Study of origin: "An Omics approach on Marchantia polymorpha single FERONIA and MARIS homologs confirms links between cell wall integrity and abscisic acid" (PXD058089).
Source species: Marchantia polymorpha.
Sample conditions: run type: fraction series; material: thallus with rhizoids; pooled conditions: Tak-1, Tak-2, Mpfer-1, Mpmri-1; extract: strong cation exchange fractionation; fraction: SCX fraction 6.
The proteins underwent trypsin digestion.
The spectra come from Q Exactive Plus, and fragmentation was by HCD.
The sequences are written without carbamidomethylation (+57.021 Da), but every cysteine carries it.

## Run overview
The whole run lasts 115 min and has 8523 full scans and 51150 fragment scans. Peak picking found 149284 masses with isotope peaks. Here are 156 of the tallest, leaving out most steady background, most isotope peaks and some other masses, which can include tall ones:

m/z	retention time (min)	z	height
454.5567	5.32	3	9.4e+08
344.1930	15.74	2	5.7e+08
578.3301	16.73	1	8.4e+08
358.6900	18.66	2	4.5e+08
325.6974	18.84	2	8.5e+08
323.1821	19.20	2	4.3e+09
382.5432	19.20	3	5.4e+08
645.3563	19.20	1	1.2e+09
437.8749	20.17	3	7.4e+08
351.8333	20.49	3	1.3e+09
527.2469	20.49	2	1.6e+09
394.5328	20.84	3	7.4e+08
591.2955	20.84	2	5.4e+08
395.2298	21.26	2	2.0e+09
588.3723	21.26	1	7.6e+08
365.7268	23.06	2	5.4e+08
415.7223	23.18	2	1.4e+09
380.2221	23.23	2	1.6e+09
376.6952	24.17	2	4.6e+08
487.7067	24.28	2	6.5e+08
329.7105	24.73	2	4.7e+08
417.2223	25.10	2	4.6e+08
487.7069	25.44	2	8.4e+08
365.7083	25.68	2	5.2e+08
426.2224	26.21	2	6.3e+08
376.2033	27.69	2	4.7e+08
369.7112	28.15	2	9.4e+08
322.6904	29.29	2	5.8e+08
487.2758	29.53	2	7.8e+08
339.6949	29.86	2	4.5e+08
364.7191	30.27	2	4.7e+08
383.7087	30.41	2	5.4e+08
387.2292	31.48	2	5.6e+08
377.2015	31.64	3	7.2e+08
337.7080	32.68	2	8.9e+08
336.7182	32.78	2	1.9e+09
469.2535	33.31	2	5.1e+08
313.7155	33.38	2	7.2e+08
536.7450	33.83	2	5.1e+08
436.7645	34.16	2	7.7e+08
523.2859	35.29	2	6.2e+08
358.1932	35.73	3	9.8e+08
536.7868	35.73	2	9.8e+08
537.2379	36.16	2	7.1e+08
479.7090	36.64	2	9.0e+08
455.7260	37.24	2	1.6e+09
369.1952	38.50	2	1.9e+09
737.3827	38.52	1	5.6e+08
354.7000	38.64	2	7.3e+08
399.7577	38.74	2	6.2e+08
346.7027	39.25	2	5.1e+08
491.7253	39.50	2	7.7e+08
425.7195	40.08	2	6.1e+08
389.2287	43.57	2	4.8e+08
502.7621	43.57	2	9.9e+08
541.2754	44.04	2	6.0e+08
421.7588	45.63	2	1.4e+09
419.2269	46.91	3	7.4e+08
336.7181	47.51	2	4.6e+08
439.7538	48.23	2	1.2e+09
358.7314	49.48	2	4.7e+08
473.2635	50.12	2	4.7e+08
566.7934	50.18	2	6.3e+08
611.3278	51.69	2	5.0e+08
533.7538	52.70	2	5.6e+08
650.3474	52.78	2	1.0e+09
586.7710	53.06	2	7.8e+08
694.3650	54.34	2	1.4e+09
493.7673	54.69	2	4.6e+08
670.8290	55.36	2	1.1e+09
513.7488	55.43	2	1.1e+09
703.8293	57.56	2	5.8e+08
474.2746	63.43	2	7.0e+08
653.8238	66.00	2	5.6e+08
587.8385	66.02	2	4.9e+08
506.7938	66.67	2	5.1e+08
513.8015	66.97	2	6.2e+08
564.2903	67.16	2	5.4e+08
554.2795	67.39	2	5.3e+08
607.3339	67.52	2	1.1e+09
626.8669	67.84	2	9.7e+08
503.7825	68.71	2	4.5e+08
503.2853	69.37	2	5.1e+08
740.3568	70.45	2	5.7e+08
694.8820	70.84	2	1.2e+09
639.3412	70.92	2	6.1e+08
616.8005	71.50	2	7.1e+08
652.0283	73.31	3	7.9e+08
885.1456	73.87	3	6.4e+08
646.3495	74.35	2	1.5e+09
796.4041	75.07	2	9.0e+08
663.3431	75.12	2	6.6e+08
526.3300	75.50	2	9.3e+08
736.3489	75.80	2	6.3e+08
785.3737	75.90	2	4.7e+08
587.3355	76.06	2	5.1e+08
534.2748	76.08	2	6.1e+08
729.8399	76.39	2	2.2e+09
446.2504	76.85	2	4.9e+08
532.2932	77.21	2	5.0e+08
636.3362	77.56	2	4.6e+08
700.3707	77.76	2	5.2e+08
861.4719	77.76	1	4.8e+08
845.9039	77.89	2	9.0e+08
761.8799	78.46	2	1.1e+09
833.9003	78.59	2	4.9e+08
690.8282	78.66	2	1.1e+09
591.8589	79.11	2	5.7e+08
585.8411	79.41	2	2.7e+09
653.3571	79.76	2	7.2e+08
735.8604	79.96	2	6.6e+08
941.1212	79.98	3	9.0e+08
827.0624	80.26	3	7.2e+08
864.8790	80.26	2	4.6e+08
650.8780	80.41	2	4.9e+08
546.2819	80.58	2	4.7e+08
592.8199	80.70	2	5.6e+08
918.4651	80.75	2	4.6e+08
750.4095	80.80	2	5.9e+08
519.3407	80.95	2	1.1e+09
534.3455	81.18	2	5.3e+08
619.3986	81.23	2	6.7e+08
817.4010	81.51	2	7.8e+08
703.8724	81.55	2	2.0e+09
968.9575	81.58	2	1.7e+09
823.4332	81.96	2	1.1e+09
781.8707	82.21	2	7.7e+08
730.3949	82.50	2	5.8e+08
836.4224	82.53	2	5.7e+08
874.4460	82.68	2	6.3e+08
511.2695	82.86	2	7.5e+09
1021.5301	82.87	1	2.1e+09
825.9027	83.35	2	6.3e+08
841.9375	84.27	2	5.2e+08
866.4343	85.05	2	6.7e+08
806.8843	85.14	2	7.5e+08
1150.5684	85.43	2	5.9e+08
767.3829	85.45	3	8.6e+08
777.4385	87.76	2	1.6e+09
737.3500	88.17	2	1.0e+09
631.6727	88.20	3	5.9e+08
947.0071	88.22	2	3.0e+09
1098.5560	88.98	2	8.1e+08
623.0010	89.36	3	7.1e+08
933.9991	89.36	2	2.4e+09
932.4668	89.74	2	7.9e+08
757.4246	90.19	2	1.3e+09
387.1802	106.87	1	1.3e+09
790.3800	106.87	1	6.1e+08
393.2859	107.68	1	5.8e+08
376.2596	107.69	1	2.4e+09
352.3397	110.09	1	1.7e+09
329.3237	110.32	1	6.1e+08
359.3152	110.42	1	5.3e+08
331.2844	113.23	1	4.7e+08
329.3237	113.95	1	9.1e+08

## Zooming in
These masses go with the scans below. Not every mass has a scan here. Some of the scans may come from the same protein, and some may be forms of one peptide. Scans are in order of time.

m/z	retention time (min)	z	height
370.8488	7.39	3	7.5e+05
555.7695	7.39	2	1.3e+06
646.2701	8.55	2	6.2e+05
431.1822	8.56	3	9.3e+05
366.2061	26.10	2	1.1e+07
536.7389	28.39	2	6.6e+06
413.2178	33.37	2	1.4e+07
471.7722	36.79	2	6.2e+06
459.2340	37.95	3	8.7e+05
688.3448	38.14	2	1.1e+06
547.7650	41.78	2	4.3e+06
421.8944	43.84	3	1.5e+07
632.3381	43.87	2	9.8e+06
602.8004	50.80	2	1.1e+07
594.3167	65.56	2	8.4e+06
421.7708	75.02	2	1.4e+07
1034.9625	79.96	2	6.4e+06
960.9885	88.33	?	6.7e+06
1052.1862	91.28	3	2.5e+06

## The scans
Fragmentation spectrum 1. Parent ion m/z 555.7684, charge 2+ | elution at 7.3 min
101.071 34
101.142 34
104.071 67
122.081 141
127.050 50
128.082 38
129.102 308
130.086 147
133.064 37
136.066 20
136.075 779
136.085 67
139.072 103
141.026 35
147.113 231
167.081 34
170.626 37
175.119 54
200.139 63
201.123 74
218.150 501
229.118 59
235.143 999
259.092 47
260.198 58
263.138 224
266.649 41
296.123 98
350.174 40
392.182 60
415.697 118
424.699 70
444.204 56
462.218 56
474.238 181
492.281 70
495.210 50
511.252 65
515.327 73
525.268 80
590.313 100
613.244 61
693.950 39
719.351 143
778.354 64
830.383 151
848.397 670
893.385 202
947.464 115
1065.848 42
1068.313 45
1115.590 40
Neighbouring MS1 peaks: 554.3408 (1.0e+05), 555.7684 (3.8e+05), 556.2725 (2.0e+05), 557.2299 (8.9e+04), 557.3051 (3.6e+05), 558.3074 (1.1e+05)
First choice: YVEEKEDAK, probability 0.99
Source protein: Fungal lipase-type domain-containing protein (AXG93_3036s1290, A0A176W9C8)
Fragment matches: y1-H2O (129.10), y1-NH3 (130.09), imm(Y) (136.08), y1 (147.11), y2-H2O (200.14), y2-NH3 (201.12), y2 (218.15), internal-VE (229.12), a2 (235.14), internal-EE (259.09), b2 (263.14), b3 (392.18), y7-H2O++ (415.70), y7++ (424.70), y4-H2O (444.20), y4 (462.22), y8++ (474.24), y5 (590.31), y6 (719.35), b6 (778.35), y7-H2O (830.38), y7 (848.40), b7 (893.39), y8 (947.46)

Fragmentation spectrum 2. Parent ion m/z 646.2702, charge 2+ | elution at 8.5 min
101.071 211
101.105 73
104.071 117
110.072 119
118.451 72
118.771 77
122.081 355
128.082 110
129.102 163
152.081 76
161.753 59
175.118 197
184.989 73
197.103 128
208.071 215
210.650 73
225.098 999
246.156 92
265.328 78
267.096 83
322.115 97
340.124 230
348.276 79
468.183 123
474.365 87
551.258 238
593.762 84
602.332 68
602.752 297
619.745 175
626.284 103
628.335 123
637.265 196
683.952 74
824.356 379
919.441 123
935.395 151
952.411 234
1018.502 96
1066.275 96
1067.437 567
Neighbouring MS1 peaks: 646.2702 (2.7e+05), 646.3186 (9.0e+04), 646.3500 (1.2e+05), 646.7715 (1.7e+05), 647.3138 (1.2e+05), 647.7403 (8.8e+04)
First choice: SHDQGTDSMSAR, probability 0.99
Source protein: Fungal lipase-type domain-containing protein (AXG93_3036s1290, A0A176W9C8)
Fragment matches: imm(Q) (101.07), imm(H) (110.07), y1 (175.12), a2 (197.10), b2 (225.10), y2 (246.16), b3-H2O (322.12), b3 (340.12), b4 (468.18), y5 (551.26), y11++ (602.75), prec-H2O++ (637.27), y8 (824.36), y9 (952.41), y10 (1067.44)

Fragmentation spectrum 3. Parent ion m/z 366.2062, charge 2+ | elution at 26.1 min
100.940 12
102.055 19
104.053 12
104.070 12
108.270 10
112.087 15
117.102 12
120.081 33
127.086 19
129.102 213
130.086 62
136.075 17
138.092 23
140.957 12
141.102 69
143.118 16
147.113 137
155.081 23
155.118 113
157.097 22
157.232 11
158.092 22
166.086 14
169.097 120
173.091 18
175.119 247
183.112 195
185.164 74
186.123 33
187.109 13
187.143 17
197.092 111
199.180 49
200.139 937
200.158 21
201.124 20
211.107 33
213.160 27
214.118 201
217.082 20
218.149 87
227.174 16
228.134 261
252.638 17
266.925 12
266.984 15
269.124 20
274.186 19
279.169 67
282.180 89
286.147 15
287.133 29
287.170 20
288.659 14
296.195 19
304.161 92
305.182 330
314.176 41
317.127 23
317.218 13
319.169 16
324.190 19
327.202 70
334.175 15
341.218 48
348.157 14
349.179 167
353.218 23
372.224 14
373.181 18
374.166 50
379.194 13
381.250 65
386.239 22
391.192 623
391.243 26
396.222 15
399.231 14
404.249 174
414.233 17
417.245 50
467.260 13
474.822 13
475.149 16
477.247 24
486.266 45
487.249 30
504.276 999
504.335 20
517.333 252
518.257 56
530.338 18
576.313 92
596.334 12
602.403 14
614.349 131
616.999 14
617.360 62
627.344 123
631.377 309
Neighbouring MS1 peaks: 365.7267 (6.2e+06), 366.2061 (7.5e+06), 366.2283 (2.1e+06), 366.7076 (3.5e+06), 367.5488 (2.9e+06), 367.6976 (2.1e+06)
First choice: unknown
Several fragments fit a peptide of similar m/z: VNLVSAK, 2+, precursor 365.73. Ions: y1 (147.11), b2 (214.12), y2 (218.15), y3 (305.18), b3 (327.20), y4 (404.25), y5 (517.33), y6 (631.38)

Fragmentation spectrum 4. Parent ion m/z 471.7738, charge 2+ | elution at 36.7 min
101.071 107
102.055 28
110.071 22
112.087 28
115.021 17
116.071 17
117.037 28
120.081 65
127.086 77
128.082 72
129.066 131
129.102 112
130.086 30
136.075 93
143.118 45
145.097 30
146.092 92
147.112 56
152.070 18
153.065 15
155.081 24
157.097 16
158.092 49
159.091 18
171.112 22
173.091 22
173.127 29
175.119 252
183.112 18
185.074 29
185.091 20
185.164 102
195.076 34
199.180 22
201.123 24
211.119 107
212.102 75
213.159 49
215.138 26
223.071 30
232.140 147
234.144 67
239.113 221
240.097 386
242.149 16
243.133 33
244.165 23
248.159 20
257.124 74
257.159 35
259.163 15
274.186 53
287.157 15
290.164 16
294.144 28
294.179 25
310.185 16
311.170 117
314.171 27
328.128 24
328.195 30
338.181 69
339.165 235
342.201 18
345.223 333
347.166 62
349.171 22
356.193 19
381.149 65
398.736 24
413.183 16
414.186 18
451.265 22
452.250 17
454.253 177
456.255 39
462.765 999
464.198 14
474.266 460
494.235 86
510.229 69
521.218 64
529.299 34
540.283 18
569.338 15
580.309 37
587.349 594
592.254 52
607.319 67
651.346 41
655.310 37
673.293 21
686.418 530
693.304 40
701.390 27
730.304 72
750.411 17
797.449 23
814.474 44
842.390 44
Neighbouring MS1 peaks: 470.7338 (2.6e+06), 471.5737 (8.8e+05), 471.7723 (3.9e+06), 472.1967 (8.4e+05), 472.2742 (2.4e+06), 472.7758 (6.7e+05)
First choice: QQVLEAVR, probability 0.99
Source protein: Fungal lipase-type domain-containing protein (AXG93_3036s1290, A0A176W9C8)
Fragment matches: a1 (101.07), imm(E) (102.06), imm(R-NH3) (112.09), internal-AV-CO (143.12), y1-NH3 (158.09), internal-AV (171.11), y1 (175.12), internal-VL-CO (185.16), internal-VL (213.16), internal-LE-CO (215.14), b2-H2O (239.11), b2-NH3 (240.10), internal-LE (243.13), b2 (257.12), y2-NH3 (257.16), y2 (274.19), y5++ (294.18), internal-LEA (314.17), a3 (328.20), b3-H2O (338.18), b3-NH3 (339.17), internal-VLE (342.20), y3 (345.22), b3 (356.19), y7-H2O++ (398.74), b4-H2O (451.27), b4-NH3 (452.25), y4-H2O (456.26), prec-H2O++ (462.77), y4 (474.27), y5-H2O (569.34), b5-H2O (580.31), y5 (587.35), b6-H2O (651.35), y6 (686.42), b7-H2O (750.41), y7-NH3 (797.45), y7 (814.47)

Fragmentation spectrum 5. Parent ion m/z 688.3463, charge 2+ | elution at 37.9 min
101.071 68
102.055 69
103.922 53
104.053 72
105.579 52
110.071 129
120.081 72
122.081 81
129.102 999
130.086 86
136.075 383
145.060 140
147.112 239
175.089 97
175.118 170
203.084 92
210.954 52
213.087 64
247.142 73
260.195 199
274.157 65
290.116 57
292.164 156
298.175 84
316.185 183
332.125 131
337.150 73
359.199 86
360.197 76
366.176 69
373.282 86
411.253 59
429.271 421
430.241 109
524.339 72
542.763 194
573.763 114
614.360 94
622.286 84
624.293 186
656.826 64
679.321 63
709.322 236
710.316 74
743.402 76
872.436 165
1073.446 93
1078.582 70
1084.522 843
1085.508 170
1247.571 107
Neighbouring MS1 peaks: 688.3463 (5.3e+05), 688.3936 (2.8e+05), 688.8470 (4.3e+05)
First choice: KYPDEEAIAPSR, probability 0.99
Source protein: Fungal lipase-type domain-containing protein (AXG93_3036s1290, A0A176W9C8)
Fragment matches: imm(E) (102.06), imm(Y) (136.08), y1 (175.12), b2-H2O (274.16), b2 (292.16), y3 (359.20), y4 (430.24), y10++ (542.76), y6 (614.36), y11++ (624.29), y7 (743.40), y8 (872.44), y10 (1084.52), y11 (1247.57)

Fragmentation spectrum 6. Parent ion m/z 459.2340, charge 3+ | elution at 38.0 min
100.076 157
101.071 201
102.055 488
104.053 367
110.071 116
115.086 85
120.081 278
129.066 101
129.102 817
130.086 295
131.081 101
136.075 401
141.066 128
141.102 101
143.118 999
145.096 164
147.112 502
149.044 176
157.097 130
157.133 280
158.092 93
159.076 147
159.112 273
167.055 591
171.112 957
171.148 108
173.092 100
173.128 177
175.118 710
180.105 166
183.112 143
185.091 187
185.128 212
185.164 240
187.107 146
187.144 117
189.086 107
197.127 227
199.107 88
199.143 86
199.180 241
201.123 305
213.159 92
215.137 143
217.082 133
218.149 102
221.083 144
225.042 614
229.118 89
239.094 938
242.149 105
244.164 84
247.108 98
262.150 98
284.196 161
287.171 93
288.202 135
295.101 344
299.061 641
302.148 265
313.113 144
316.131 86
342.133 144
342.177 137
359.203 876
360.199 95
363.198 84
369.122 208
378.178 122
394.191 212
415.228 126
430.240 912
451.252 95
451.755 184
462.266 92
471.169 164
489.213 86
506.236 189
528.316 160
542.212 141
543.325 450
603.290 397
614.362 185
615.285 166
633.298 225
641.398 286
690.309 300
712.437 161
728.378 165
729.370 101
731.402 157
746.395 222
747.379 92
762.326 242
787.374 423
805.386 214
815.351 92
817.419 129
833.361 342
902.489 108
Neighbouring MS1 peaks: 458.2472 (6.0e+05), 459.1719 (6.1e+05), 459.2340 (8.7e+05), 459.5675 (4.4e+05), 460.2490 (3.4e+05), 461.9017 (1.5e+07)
Same neutral mass as scan 5, at another charge and at about the same time. Recurring here: scan 5's y1, y3, y4 and y6.
First choice: KYPDEEAIAPSR, probability 0.99
Source protein: Fungal lipase-type domain-containing protein (AXG93_3036s1290, A0A176W9C8)
Fragment matches: imm(E) (102.06), imm(Y) (136.08), y1-NH3 (158.09), y1 (175.12), y3++ (180.11), y2 (262.15), y3-NH3 (342.18), y3 (359.20), y7-H2O++ (363.20), y4 (430.24), internal-PDEE (471.17), internal-PDEEA (542.21), y5 (543.33), y6 (614.36), b6 (762.33), b7-H2O (815.35), b7 (833.36)

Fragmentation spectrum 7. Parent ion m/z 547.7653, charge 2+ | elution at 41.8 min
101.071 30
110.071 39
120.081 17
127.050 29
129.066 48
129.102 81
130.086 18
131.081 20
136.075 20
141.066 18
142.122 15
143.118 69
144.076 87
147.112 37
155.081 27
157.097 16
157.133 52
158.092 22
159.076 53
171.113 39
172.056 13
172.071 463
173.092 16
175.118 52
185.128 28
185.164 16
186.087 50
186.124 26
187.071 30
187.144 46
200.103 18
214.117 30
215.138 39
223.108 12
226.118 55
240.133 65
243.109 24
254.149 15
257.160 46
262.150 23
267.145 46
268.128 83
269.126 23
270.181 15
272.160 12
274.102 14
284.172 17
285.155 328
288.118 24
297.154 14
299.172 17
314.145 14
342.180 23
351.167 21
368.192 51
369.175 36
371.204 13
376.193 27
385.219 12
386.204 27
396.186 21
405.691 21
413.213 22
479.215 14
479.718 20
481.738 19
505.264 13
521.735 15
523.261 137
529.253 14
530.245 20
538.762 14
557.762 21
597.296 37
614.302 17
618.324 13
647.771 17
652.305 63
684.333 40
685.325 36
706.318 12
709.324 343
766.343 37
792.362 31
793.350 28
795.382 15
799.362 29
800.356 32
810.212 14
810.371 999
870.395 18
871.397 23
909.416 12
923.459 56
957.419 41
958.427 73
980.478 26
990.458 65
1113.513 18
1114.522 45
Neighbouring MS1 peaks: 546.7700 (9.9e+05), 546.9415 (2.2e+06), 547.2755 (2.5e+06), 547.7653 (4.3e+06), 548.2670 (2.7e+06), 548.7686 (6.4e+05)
First choice: NGITGEFNSR, probability 0.99
Source protein: Uncharacterized protein (Mp_5g06020, A0AAF6BFF6)
Fragment matches: imm(F) (120.08), internal-TG-CO (131.08), internal-TG-H2O (141.07), internal-GI-CO (143.12), a2 (144.08), y1-NH3 (158.09), internal-TG (159.08), internal-GI (171.11), b2 (172.07), y1 (175.12), internal-GE (187.07), internal-IT-CO (187.14), internal-IT (215.14), internal-GIT-H2O (254.15), a3 (257.16), y2 (262.15), b3-H2O (267.15), b3-NH3 (268.13), internal-GIT (272.16), b3 (285.16), internal-TGE (288.12), b4-H2O (368.19), b4-NH3 (369.18), y3 (376.19), b4 (386.20), y7++ (405.69), y9-H2O++ (481.74), y4 (523.26), prec-H2O++ (538.76), y5 (652.31), y6 (709.32), y7-H2O (792.36), y7-NH3 (793.35), y7 (810.37), y8 (923.46), y9 (980.48)
Looks chimeric with: AGANVIGVSADSPESHK, 3+, precursor 546.94. Ions: b2 (129.07), y1 (147.11), b3 (200.10), y2 (284.17), b4 (314.15), y3 (371.20), b5 (413.21), y5 (597.30), y6 (684.33), y7 (799.36), y8 (870.40), y9 (957.42), y11 (1113.51)

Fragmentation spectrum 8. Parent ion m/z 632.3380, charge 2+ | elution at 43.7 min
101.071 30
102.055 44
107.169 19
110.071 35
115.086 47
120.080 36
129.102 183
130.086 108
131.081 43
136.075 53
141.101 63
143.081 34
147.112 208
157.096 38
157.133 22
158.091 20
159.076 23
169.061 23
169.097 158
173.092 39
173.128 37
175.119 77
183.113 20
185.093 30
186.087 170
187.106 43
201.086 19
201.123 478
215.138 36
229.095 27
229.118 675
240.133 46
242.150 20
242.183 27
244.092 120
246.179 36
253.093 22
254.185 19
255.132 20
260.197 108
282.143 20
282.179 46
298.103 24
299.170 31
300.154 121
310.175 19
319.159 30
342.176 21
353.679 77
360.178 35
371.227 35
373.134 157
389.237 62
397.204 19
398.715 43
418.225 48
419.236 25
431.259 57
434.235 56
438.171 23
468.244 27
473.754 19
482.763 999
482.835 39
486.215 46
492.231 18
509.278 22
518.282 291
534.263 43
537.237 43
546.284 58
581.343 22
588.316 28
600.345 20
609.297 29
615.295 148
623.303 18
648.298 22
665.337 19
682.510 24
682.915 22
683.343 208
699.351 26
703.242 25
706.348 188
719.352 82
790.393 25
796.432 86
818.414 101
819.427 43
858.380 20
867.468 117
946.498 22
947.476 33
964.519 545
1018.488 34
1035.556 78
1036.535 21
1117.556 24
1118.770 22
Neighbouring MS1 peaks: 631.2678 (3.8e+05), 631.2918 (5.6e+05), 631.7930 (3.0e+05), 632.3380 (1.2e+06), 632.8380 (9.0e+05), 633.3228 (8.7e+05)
First choice: DLAPAIHDNAVK, probability 0.99
Source protein: Uncharacterized protein (Mp_5g06020, A0AAF6BFF6)
Fragment matches: imm(H) (110.07), y1-H2O (129.10), y1-NH3 (130.09), internal-AP-CO (141.10), y1 (147.11), internal-NA-CO (158.09), internal-AP (169.10), internal-NA (186.09), a2 (201.12), b2 (229.12), internal-APA (240.13), y2 (246.18), internal-HD (253.09), b3-H2O (282.14), internal-LAP (282.18), b3 (300.15), y6++ (342.18), b4 (397.20), y7++ (398.72), internal-PAIH (419.24), y4 (431.26), y8++ (434.24), internal-HDNA (438.17), b5 (468.24), y9-H2O++ (473.75), y9++ (482.76), y10-H2O++ (509.28), y10++ (518.28), internal-PAIHD (534.26), y5 (546.28), y6-H2O (665.34), y6 (683.34), y7 (796.43), y8 (867.47), y9-H2O (946.50), y9 (964.52), b10 (1018.49), y10 (1035.56), b11 (1117.56)

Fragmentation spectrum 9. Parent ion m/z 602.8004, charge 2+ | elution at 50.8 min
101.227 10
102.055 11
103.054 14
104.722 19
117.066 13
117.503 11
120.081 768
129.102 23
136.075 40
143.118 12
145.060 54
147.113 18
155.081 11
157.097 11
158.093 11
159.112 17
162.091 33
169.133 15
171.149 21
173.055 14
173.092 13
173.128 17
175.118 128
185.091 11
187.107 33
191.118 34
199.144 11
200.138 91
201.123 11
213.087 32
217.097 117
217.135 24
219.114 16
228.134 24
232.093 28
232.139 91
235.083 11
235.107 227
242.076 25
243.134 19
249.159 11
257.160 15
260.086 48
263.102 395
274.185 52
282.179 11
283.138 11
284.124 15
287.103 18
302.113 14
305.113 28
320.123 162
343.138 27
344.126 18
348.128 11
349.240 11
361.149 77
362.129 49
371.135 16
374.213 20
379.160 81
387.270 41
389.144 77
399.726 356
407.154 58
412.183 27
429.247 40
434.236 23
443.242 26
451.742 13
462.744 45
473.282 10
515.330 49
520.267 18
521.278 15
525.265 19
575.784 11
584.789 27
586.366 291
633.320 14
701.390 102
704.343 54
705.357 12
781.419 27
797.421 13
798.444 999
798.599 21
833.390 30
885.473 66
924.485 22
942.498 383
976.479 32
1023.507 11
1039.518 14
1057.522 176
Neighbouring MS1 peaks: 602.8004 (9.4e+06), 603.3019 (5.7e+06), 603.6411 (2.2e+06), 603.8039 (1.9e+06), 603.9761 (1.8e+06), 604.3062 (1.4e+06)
First choice: FDGSPDAQIVR, probability 0.99
Source protein: Uncharacterized protein (Mp_5g06020, A0AAF6BFF6)
Fragment matches: internal-GS-CO (117.07), imm(F) (120.08), internal-GS (145.06), internal-SP-CO (157.10), y1-NH3 (158.09), internal-DG (173.06), y1 (175.12), internal-SP (185.09), internal-PD (213.09), a2 (235.11), internal-DGS-H2O (242.08), y2-NH3 (257.16), internal-DGS (260.09), b2 (263.10), y2 (274.19), internal-PDA (284.12), b3-H2O (302.11), b3 (320.12), a4 (379.16), y3 (387.27), b4-H2O (389.14), y7++ (399.73), b4 (407.15), internal-PDAQ (412.18), y8-H2O++ (434.24), y8++ (443.24), y9-H2O++ (462.74), y4 (515.33), internal-PDAQI (525.27), y5 (586.37), y6 (701.39), y7-NH3 (781.42), y7 (798.44), y8 (885.47), y9-H2O (924.49), y9 (942.50), y10-H2O (1039.52), y10 (1057.52)

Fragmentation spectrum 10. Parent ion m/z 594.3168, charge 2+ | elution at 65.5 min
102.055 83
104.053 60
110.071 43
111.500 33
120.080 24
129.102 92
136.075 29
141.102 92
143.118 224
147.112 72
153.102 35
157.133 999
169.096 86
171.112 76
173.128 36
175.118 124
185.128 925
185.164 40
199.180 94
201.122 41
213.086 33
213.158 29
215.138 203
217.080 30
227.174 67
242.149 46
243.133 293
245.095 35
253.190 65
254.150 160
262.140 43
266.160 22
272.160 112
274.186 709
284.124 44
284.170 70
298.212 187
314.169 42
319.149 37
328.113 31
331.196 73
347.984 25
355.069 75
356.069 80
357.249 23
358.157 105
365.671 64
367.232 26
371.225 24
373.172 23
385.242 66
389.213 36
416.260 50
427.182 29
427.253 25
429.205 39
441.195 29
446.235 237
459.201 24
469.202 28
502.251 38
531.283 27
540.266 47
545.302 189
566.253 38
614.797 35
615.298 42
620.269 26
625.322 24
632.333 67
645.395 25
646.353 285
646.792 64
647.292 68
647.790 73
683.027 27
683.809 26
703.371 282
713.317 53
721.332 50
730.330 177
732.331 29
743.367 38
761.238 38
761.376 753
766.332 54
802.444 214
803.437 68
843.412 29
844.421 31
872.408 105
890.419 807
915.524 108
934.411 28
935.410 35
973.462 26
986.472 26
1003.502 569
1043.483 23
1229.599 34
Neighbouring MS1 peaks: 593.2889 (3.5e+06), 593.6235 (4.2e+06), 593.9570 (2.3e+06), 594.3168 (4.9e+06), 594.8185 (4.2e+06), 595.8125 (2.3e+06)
First choice: ALLEDTVGDVR, probability 0.99
Source protein: Fungal lipase-type domain-containing protein (AXG93_3036s1290, A0A176W9C8)
Fragment matches: imm(E) (102.06), a2 (157.13), internal-TV-CO (173.13), y1 (175.12), b2 (185.13), internal-LL-CO (199.18), internal-TV (201.12), internal-LE-CO (215.14), internal-DT (217.08), internal-LL (227.17), internal-LE (243.13), y2 (274.19), b3 (298.21), internal-LED (358.16), internal-DTVG (373.17), y3 (389.21), b4 (427.25), y4-NH3 (429.21), y4 (446.24), y9++ (502.25), y5 (545.30), b6-H2O (625.32), y6 (646.35), y7-H2O (743.37), y7 (761.38), y8-H2O (872.41), y8 (890.42), y9-NH3 (986.47), y9 (1003.50)

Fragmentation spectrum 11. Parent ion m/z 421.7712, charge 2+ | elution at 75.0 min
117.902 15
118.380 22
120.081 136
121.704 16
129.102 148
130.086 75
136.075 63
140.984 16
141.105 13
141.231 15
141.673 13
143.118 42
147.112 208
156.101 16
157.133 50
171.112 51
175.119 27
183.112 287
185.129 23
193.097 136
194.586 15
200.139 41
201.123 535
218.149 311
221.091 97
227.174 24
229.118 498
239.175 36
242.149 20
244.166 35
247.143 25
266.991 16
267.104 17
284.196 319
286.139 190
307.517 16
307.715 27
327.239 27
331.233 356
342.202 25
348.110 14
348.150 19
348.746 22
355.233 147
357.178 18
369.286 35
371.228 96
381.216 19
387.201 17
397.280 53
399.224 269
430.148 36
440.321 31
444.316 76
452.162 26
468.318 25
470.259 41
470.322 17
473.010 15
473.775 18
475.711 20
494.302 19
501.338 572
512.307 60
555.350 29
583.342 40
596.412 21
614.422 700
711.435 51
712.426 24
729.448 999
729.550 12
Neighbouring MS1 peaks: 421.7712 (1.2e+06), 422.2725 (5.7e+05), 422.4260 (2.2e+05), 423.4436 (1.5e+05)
First choice: IDIGILAK, probability 0.99
Source protein: Uncharacterized protein (Mp_5g06020, A0AAF6BFF6)
Fragment matches: y1-H2O (129.10), y1-NH3 (130.09), internal-IG-CO (143.12), y1 (147.11), internal-LA-CO (157.13), internal-IG (171.11), internal-LA (185.13), y2-H2O (200.14), a2 (201.12), y2 (218.15), internal-IL (227.17), b2 (229.12), internal-IGI (284.20), internal-DIG (286.14), y6++ (307.72), y3 (331.23), b3 (342.20), internal-GILA (355.23), a4 (371.23), b4-H2O (381.22), internal-IGIL (397.28), b4 (399.22), y4 (444.32), y5 (501.34), b5 (512.31), y6 (614.42), y7-H2O (711.44), y7-NH3 (712.43), y7 (729.45)

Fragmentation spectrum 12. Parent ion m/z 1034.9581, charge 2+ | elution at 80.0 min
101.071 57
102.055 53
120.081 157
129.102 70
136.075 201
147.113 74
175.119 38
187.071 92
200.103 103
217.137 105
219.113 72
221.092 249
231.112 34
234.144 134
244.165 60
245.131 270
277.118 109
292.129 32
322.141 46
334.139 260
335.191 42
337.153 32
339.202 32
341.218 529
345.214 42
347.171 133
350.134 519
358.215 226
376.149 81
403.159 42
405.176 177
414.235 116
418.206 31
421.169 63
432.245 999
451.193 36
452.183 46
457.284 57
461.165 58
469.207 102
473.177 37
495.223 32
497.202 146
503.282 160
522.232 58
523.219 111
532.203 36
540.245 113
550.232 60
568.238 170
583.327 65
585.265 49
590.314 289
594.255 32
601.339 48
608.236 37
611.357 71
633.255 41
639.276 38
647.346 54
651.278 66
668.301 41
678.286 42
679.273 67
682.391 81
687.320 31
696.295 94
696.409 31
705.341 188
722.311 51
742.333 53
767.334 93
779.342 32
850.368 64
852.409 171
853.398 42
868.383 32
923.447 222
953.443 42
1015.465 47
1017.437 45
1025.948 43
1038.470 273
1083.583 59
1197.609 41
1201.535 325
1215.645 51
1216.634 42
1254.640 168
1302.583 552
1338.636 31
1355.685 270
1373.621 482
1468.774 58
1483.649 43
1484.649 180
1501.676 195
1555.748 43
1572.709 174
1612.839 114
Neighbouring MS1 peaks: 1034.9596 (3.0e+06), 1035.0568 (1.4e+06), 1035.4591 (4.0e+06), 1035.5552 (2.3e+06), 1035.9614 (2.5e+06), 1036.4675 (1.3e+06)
First choice: YGEFAQATYDAFDSAPTSK, probability 0.99
Source protein: Fungal lipase-type domain-containing protein (AXG93_3036s1290, A0A176W9C8)
Fragment matches: imm(Q) (101.07), imm(E) (102.06), imm(F) (120.08), y1-H2O (129.10), imm(Y) (136.08), y1 (147.11), internal-GE (187.07), internal-AQ (200.10), internal-FA (219.11), b2 (221.09), y2 (234.14), internal-EF (277.12), a3 (322.14), internal-GEF (334.14), y3 (335.19), internal-FAQ (347.17), b3 (350.13), internal-GEFA (405.18), y4-H2O (414.24), internal-FAQA (418.21), internal-AFDS (421.17), y4 (432.25), a4 (469.21), b4 (497.20), y5 (503.28), a5 (540.25), b5-H2O (550.23), b5 (568.24), y6 (590.31), a6 (668.30), b6-H2O (678.29), b6-NH3 (679.27), y13++ (687.32), b6 (696.30), y7 (705.34), y14-H2O++ (742.33), b7 (767.33), b8-H2O (850.37), y8 (852.41), b8 (868.38), y9 (923.45), prec-H2O++ (1025.95), y10 (1038.47), y11 (1201.54), y12 (1302.58), y13 (1373.62), y14-NH3 (1484.65), y14 (1501.68), y15 (1572.71)
Looks chimeric with: MIIVGSITGNSNTVAGNVPPK, 2+, precursor 1035.06. Ions: y2 (244.17), b2 (245.13), y3 (341.22), b3 (358.22), b4 (457.28), b6 (601.34), y7 (682.39), y11 (1083.58), y13 (1254.64), y14 (1355.69), y15 (1468.77)

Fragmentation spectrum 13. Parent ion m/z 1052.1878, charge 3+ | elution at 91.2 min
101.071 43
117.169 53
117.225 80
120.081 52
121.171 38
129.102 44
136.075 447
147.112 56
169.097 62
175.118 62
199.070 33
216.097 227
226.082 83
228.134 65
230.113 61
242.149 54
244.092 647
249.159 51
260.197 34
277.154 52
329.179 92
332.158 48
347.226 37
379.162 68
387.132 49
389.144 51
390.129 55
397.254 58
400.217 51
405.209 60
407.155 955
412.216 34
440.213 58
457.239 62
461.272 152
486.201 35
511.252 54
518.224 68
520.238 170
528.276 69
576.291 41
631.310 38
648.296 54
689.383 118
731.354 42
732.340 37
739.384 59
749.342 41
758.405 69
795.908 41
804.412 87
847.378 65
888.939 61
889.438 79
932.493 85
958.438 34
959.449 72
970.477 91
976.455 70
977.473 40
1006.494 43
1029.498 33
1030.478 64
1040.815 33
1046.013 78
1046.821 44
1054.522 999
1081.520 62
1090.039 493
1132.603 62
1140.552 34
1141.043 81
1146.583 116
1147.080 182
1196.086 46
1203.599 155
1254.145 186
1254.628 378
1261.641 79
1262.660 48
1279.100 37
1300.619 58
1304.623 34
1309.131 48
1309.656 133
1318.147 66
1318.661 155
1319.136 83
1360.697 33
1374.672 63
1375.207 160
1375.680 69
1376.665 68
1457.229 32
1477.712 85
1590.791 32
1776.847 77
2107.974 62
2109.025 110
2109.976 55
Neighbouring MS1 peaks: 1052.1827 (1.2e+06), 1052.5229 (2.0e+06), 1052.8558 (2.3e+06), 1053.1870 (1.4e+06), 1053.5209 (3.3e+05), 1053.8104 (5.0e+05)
First choice: NEYLQTNLAPAYGELTDESIKDLDNSLK, probability 0.99
Source protein: Uncharacterized protein (Mp_5g06020, A0AAF6BFF6)
Fragment matches: imm(Q) (101.07), y1-H2O (129.10), imm(Y) (136.08), y1 (147.11), internal-AP (169.10), a2 (216.10), b2-H2O (226.08), internal-NL (228.13), internal-QT (230.11), internal-LQ (242.15), b2 (244.09), internal-YL-CO (249.16), y2 (260.20), internal-YL (277.15), internal-TNL (329.18), internal-PAY (332.16), y3 (347.23), a3 (379.16), b3-H2O (389.14), b3-NH3 (390.13), internal-TNLA (400.22), internal-YLQ (405.21), b3 (407.16), internal-LQTN (457.24), y4 (461.27), internal-PAYGE (518.22), b4 (520.24), y5 (576.29), internal-PAYGEL (631.31), b5 (648.30), y6 (689.38), y13++ (739.38), b6 (749.34), y14++ (795.91), y7 (804.41), y16++ (888.94), y16++ M+1 (889.44), y8 (932.49), b8-NH3 (959.45), y17++ (970.48), b8 (976.46), b9-H2O (1029.50), b9-NH3 (1030.48), y19-NH3++ (1046.01), y19++ (1054.52), y20-NH3++ (1081.52), y20++ (1090.04), y10 (1132.60), y21++ (1146.58), y21++ M+1 (1147.08), y22++ (1203.60), y23++ (1254.15), y11 (1261.64), y24-H2O++ (1309.13), y24-NH3++ (1309.66), y24++ (1318.15), y12 (1376.67), y13 (1477.71), y14 (1590.79), b19 (2109.98)

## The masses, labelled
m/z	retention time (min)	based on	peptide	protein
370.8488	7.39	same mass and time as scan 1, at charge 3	YVEEKEDAK	Fungal lipase-type domain-containing protein (A0A176W9C8)
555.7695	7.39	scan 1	YVEEKEDAK	Fungal lipase-type domain-containing protein (A0A176W9C8)
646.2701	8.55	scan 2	SHDQGTDSMSAR	Fungal lipase-type domain-containing protein (A0A176W9C8)
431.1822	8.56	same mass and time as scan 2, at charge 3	SHDQGTDSMSAR	Fungal lipase-type domain-containing protein (A0A176W9C8)
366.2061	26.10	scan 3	unknown	-
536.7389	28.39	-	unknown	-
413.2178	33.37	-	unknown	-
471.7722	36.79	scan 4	QQVLEAVR	Fungal lipase-type domain-containing protein (A0A176W9C8)
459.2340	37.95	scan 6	KYPDEEAIAPSR	Fungal lipase-type domain-containing protein (A0A176W9C8)
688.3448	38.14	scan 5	KYPDEEAIAPSR	Fungal lipase-type domain-containing protein (A0A176W9C8)
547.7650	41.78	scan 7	NGITGEFNSR	Uncharacterized protein (A0AAF6BFF6)
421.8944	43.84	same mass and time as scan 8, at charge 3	DLAPAIHDNAVK	Uncharacterized protein (A0AAF6BFF6)
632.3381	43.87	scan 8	DLAPAIHDNAVK	Uncharacterized protein (A0AAF6BFF6)
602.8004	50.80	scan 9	FDGSPDAQIVR	Uncharacterized protein (A0AAF6BFF6)
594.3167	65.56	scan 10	ALLEDTVGDVR	Fungal lipase-type domain-containing protein (A0A176W9C8)
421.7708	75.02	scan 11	IDIGILAK	Uncharacterized protein (A0AAF6BFF6)
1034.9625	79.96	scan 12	YGEFAQATYDAFDSAPTSK	Fungal lipase-type domain-containing protein (A0A176W9C8)
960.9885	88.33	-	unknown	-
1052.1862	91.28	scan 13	NEYLQTNLAPAYGELTDESIKDLDNSLK	Uncharacterized protein (A0AAF6BFF6)

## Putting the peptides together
- Scans 1, 2, 4, 5, 6, 10 and 12: 6 peptides of Fungal lipase-type domain-containing protein (AXG93_3036s1290, A0A176W9C8). These scans cover residues 44-55, 84-95, 200-208, 248-266, 406-413 and 508-518 of its 760 residues.
- Scans 7, 8, 9, 11 and 13: 5 peptides of Uncharacterized protein (Mp_5g06020, A0AAF6BFF6). These scans cover residues 38-65, 119-129, 150-157, 223-232 and 243-254 of its 262 residues.